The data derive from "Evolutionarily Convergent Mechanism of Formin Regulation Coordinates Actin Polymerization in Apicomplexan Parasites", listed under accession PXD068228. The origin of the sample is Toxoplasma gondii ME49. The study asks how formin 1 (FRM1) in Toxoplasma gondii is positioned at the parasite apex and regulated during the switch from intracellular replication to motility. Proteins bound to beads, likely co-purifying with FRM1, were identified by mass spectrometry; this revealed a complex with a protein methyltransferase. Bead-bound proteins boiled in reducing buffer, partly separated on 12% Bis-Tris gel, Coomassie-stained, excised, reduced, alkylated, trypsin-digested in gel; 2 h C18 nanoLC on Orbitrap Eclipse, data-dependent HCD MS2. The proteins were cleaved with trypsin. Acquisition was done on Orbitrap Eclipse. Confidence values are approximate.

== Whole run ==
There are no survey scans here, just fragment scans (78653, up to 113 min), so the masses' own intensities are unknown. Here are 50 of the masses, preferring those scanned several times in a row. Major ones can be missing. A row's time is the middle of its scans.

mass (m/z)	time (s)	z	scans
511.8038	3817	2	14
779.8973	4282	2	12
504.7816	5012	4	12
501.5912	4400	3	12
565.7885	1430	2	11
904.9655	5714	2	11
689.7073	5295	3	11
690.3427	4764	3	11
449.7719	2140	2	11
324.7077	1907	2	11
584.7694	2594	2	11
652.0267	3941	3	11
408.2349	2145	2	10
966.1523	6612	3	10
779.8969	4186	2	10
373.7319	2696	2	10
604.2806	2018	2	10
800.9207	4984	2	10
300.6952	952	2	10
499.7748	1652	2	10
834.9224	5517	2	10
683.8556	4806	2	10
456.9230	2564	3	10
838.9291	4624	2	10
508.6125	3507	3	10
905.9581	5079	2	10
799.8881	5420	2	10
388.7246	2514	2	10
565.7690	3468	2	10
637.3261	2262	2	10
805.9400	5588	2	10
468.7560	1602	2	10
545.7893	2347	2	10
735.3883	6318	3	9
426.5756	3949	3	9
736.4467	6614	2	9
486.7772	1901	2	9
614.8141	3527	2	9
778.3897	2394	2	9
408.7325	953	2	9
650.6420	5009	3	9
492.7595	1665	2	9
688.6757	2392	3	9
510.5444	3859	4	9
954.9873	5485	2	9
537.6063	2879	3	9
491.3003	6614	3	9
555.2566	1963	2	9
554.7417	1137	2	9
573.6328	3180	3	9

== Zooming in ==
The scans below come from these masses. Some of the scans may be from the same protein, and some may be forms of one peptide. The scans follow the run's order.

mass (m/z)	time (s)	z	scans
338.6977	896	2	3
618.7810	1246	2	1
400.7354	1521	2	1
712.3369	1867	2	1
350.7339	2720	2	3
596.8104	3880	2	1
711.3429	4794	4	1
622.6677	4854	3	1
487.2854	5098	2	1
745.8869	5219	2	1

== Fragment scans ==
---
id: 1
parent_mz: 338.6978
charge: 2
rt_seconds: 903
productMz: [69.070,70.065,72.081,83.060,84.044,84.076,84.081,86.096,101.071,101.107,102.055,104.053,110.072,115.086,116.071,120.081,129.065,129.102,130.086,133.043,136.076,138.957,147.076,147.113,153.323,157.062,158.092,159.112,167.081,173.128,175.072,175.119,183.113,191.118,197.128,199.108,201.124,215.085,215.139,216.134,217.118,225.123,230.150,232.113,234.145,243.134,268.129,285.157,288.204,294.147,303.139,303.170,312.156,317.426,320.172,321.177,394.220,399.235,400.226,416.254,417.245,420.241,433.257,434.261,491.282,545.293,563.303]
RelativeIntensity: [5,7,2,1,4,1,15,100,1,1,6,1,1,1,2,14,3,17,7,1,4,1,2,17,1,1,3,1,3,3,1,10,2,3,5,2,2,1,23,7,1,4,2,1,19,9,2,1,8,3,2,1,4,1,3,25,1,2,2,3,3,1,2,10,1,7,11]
Assignments: no assignments
Leading candidate: no peptide assigned

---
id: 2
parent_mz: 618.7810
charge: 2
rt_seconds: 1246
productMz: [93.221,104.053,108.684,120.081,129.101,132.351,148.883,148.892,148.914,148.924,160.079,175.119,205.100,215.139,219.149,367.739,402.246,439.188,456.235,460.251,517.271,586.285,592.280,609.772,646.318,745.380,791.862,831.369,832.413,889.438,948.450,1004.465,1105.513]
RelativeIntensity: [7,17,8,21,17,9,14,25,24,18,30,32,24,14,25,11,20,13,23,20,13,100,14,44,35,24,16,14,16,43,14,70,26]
Assignments: 175.119 y1, 402.246 y3, 517.271 y4, 646.318 y5, 745.380 y6, 832.413 y7, 889.438 y8, 1004.465 y9, 1105.513 y10, 205.100 a2, 609.772 precursor-H2O 2+, 104.053 M immonium
Leading candidate: MTDGSVEDVQR
Conf.: high, 99%
Lower-ranked matches: none
Source protein: Tetratricopeptide repeat-containing protein (TGME49_287480, S8GH21)

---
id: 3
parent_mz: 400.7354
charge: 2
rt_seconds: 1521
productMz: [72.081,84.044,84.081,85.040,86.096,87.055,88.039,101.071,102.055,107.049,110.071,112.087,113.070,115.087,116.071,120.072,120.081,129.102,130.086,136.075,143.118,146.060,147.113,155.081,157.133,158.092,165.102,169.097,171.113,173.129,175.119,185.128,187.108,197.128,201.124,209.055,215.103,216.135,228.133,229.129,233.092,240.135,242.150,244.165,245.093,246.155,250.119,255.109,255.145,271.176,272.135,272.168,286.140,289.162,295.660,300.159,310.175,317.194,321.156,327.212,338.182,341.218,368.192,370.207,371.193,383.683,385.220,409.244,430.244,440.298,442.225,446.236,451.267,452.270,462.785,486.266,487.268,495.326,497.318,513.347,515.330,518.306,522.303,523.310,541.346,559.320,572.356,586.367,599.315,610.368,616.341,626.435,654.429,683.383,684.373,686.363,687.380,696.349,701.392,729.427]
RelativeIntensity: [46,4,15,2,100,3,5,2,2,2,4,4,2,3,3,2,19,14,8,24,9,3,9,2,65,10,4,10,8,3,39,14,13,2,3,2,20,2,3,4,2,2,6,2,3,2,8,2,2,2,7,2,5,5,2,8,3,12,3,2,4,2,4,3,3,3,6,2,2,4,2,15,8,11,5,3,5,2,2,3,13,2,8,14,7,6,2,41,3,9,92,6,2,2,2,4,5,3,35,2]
Assignments: 175.119 y1, 246.155 y2, 317.194 y3, 446.236 y4, 559.320 y5, 616.341 y6, 729.427 y7, 185.128 b2, 242.150 b3, 158.092 y1-NH3, 229.129 y2-NH3, 599.315 y6-NH3, 300.159 y6-NH3 2+, 157.133 a2, 143.118 int. IG-CO, 171.113 int. IG, 371.193 int. GLEA, 84.044 E-H2O immonium, 86.096 L/I immonium, 102.055 E immonium, 112.087 R-NH3 immonium
Leading candidate: AIGLEAAR
Conf.: high, 99%
Lower-ranked matches: none
Source protein: Tetratricopeptide repeat-containing protein (TGME49_287480, S8GH21)

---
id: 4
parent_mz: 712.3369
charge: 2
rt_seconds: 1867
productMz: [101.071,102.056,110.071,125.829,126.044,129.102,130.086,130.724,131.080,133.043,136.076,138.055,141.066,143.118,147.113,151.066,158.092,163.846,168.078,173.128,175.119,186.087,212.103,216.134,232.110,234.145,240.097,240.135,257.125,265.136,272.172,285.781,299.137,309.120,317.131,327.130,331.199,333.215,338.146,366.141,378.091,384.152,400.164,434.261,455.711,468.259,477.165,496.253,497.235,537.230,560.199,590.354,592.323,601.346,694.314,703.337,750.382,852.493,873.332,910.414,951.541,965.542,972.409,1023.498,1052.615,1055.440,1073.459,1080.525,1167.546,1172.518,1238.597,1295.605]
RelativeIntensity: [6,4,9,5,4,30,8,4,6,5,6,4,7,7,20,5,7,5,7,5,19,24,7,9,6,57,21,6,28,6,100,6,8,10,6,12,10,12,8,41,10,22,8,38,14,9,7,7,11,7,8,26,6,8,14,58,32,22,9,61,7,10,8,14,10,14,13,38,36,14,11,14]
Assignments: 147.113 y1, 234.145 y2, 333.215 y3, 434.261 y4, 590.354 y6, 750.382 y7, 910.414 y8, 455.711 y8 2+, 1023.498 y9, 1080.525 y10, 1167.546 y11, 1238.597 y12, 1295.605 y13, 186.087 b2, 257.125 b3, 129.102 y1-H2O, 130.086 y1-NH3, 216.134 y2-H2O, 168.078 b2-H2O, 240.097 b3-NH3, 327.130 b4-NH3, 384.152 b5-NH3, 496.253 b6-H2O, 497.235 b6-NH3, 873.332 b9-H2O, 972.409 b10-H2O, 1073.459 b11-H2O, 1172.518 b12-H2O, 101.071 a1, 158.092 a2, 703.337 precursor-H2O 2+, 317.131 int. C[+57.0215]GV, 378.091 int. C[+57.0215]C[+57.0215]G, 133.043 C(cam) immonium
Leading candidate: QGASGLC[+57.0215]C[+57.0215]GVTVSK
Conf.: high, 99%
Lower-ranked matches: none
Source protein: Tetratricopeptide repeat-containing protein (TGME49_287480, S8GH21)

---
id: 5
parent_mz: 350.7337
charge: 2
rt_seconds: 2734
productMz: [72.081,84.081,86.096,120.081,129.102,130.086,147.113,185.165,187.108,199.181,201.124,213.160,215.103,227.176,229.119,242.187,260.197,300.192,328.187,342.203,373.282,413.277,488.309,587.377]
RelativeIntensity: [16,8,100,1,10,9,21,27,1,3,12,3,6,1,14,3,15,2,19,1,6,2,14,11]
Assignments: no assignments
Leading candidate: none found

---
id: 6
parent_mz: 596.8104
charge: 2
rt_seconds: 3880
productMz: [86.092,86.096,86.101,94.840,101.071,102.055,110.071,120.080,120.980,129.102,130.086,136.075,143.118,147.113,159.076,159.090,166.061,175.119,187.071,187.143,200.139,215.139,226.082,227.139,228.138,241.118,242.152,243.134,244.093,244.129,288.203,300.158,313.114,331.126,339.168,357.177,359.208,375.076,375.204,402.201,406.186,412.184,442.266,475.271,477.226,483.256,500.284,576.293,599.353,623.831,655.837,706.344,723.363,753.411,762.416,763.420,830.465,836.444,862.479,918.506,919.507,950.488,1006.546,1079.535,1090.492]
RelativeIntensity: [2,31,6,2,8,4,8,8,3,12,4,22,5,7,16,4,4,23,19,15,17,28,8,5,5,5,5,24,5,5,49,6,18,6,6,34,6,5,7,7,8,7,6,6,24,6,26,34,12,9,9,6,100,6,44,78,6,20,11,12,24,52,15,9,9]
Assignments: 175.119 y1, 406.186 y3, 477.226 y4, 576.293 y5, 723.363 y6, 836.444 y7, 950.488 y8, 1079.535 y9, 243.134 b2, 357.177 b3, 706.344 y6-NH3, 339.168 b3-H2O, 215.139 a2, 226.082 int. EN-H2O, 242.152 int. VAA, 244.093 int. EN, 375.204 int. NIF, 86.096 L/I immonium, 102.055 E immonium, 120.080 F immonium
Leading candidate: LENIFVAAC[+57.0215]R
Conf.: high, 99%
Lower-ranked matches: none
Source protein: Tetratricopeptide repeat-containing protein (TGME49_287480, S8GH21)
Likely co-fragmented peptide: DASGVYVPDLR (2+), giving 187.071 b2, 288.203 y2, 331.126 b4, 500.284 y4, 599.353 y5, 762.416 y6, 918.506 y8

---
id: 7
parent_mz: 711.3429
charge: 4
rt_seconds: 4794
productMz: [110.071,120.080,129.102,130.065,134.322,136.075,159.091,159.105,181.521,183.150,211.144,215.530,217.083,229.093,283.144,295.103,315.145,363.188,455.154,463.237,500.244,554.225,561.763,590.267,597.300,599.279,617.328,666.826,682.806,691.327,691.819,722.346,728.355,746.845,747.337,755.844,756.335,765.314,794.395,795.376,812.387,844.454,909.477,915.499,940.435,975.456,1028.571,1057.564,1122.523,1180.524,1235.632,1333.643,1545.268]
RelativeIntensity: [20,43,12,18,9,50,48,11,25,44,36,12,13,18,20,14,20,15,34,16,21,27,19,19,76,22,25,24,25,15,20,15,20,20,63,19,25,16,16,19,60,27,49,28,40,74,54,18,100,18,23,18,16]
Assignments: 363.188 y3, 500.244 y4, 597.300 y5, 812.387 y7, 975.456 y8, 1122.523 y9, 561.763 y9 2+, 666.826 y11 2+, 691.819 b12 2+, 755.844 b13 2+, 129.102 y1-H2O, 794.395 y7-H2O, 795.376 y7-NH3, 722.346 y12-NH3 2+, 455.154 b5-NH3, 554.225 b6-NH3, 765.314 b8-H2O, 590.267 b11-NH3 2+, 682.806 b12-H2O 2+, 746.845 b13-H2O 2+, 747.337 b13-NH3 2+, 183.150 int. PL-CO, 211.144 int. PL, 217.083 int. SE, 229.093 int. GGN, 315.145 int. WQ, 463.237 int. IYW, 110.071 H immonium, 120.080 F immonium, 136.075 Y immonium, 159.091 W immonium
Leading candidate: QDGGNVPDHIYWQPLFYTNPHSEK
Conf.: fairly high, 90%
Lower-ranked matches: none

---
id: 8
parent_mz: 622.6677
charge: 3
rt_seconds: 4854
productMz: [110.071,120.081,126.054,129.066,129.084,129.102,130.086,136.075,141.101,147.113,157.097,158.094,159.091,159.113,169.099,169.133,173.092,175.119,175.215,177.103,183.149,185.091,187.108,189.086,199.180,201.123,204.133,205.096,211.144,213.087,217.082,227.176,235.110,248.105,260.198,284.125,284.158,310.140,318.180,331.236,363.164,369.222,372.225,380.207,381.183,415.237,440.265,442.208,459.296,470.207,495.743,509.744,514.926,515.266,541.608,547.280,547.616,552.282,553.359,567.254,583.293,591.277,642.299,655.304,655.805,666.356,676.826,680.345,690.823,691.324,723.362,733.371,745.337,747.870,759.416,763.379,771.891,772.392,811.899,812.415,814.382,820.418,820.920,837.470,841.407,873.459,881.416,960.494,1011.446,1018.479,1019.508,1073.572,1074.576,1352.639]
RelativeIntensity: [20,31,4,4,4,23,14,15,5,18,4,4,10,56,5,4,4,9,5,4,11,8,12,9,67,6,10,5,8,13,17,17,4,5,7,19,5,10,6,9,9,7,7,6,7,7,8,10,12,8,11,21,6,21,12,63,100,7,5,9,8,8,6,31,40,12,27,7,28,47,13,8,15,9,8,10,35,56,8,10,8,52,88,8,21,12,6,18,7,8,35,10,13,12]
Assignments: 147.113 y1, 260.198 y2, 331.236 y3, 459.296 y4, 759.416 y6, 380.207 y6 2+, 873.459 y7, 960.494 y8, 1073.572 y9, 723.362 y12 2+, 771.891 y13 2+, 514.926 y13 3+, 820.418 y14 2+, 547.280 y14 3+, 227.176 b2, 129.102 y1-H2O, 130.086 y1-NH3, 763.379 y13-NH3 2+, 811.899 y14-NH3 2+, 199.180 a2, 284.125 int. PDA, 310.140 int. PPD, 470.207 int. PDAW, 567.254 int. PPDAW, 583.293 int. PDAWL, 680.345 int. PPDAWL, 110.071 H immonium, 136.075 Y immonium, 159.091 W immonium, 547.616 y14 3+ isotope, 772.392 y13 2+ isotope, 820.920 y14 2+ isotope, 1074.576 y9 isotope
Leading candidate: LLPPDAWLSNHYQALK
Conf.: high, 99%
Lower-ranked matches: none
Source protein: Tetratricopeptide repeat-containing protein (TGME49_287480, S8GH21)

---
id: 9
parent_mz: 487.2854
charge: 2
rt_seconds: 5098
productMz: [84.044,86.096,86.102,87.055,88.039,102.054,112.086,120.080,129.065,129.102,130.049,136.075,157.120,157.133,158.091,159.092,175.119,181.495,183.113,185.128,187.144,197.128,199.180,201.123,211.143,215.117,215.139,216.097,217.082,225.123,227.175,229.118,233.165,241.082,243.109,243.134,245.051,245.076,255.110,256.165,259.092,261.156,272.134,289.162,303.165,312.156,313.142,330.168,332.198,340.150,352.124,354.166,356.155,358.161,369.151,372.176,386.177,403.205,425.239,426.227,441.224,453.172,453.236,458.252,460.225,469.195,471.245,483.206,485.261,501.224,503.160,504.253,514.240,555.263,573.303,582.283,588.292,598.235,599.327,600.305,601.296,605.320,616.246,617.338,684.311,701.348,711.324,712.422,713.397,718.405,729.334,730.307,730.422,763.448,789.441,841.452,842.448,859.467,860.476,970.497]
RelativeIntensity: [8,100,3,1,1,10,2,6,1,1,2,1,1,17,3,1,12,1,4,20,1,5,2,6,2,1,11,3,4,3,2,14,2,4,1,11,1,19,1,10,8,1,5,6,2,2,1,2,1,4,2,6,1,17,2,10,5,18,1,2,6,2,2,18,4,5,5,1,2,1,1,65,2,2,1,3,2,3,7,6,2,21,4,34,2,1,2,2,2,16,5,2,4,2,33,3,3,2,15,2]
Assignments: 175.119 y1, 458.252 y3, 605.320 y4, 303.165 y4 2+, 718.405 y5, 789.441 y6, 860.476 y7, 185.128 b2, 256.165 b3, 158.091 y1-NH3, 441.224 y3-NH3, 588.292 y4-NH3, 157.133 a2, 332.198 int. ALF, 86.096 L/I immonium, 112.086 R-NH3 immonium, 120.080 F immonium, 159.092 W immonium
Leading candidate: LAALFPWR
Conf.: high, 99%
Lower-ranked matches: none
Source protein: Tetratricopeptide repeat-containing protein (TGME49_287480, S8GH21)

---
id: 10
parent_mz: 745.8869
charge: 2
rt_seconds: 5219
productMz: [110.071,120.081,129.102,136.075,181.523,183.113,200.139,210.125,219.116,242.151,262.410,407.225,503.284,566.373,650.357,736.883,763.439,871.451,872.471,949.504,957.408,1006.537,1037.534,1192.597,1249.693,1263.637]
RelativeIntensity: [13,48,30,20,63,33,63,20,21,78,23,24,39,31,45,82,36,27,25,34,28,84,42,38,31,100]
Assignments: 503.284 y5, 650.357 y6, 763.439 y7, 949.504 y8, 1006.537 y9, 1192.597 y11, 1263.637 y12, 129.102 y1-H2O, 210.125 b2-H2O, 200.139 a2, 736.883 precursor-H2O 2+, 120.081 F immonium
Leading candidate: QVAGEGWIFGGLEK
Conf.: high, 99%
Lower-ranked matches: none
Source protein: Tetratricopeptide repeat-containing protein (TGME49_287480, S8GH21)

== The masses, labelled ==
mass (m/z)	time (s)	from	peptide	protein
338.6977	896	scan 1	not assigned	-
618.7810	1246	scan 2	MTDGSVEDVQR	Tetratricopeptide repeat-containing protein (S8GH21)
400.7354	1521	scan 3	AIGLEAAR	Tetratricopeptide repeat-containing protein (S8GH21)
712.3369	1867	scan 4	QGASGLC[+57.0215]C[+57.0215]GVTVSK	Tetratricopeptide repeat-containing protein (S8GH21)
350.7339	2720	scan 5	not assigned	-
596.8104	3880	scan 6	LENIFVAAC[+57.0215]R	Tetratricopeptide repeat-containing protein (S8GH21)
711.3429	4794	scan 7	QDGGNVPDHIYWQPLFYTNPHSEK	-
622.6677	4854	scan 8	LLPPDAWLSNHYQALK	Tetratricopeptide repeat-containing protein (S8GH21)
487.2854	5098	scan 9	LAALFPWR	Tetratricopeptide repeat-containing protein (S8GH21)
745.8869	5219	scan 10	QVAGEGWIFGGLEK	Tetratricopeptide repeat-containing protein (S8GH21)

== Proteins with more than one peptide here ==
- Scans 2, 3, 4, 6, 8, 9 and 10: 7 peptides of Tetratricopeptide repeat-containing protein (TGME49_287480, S8GH21). These scans cover residues 3739-3749, 3878-3885, 4110-4117, 4196-4209, 4304-4319, 4411-4424 and 4722-4731 of its 4975 residues.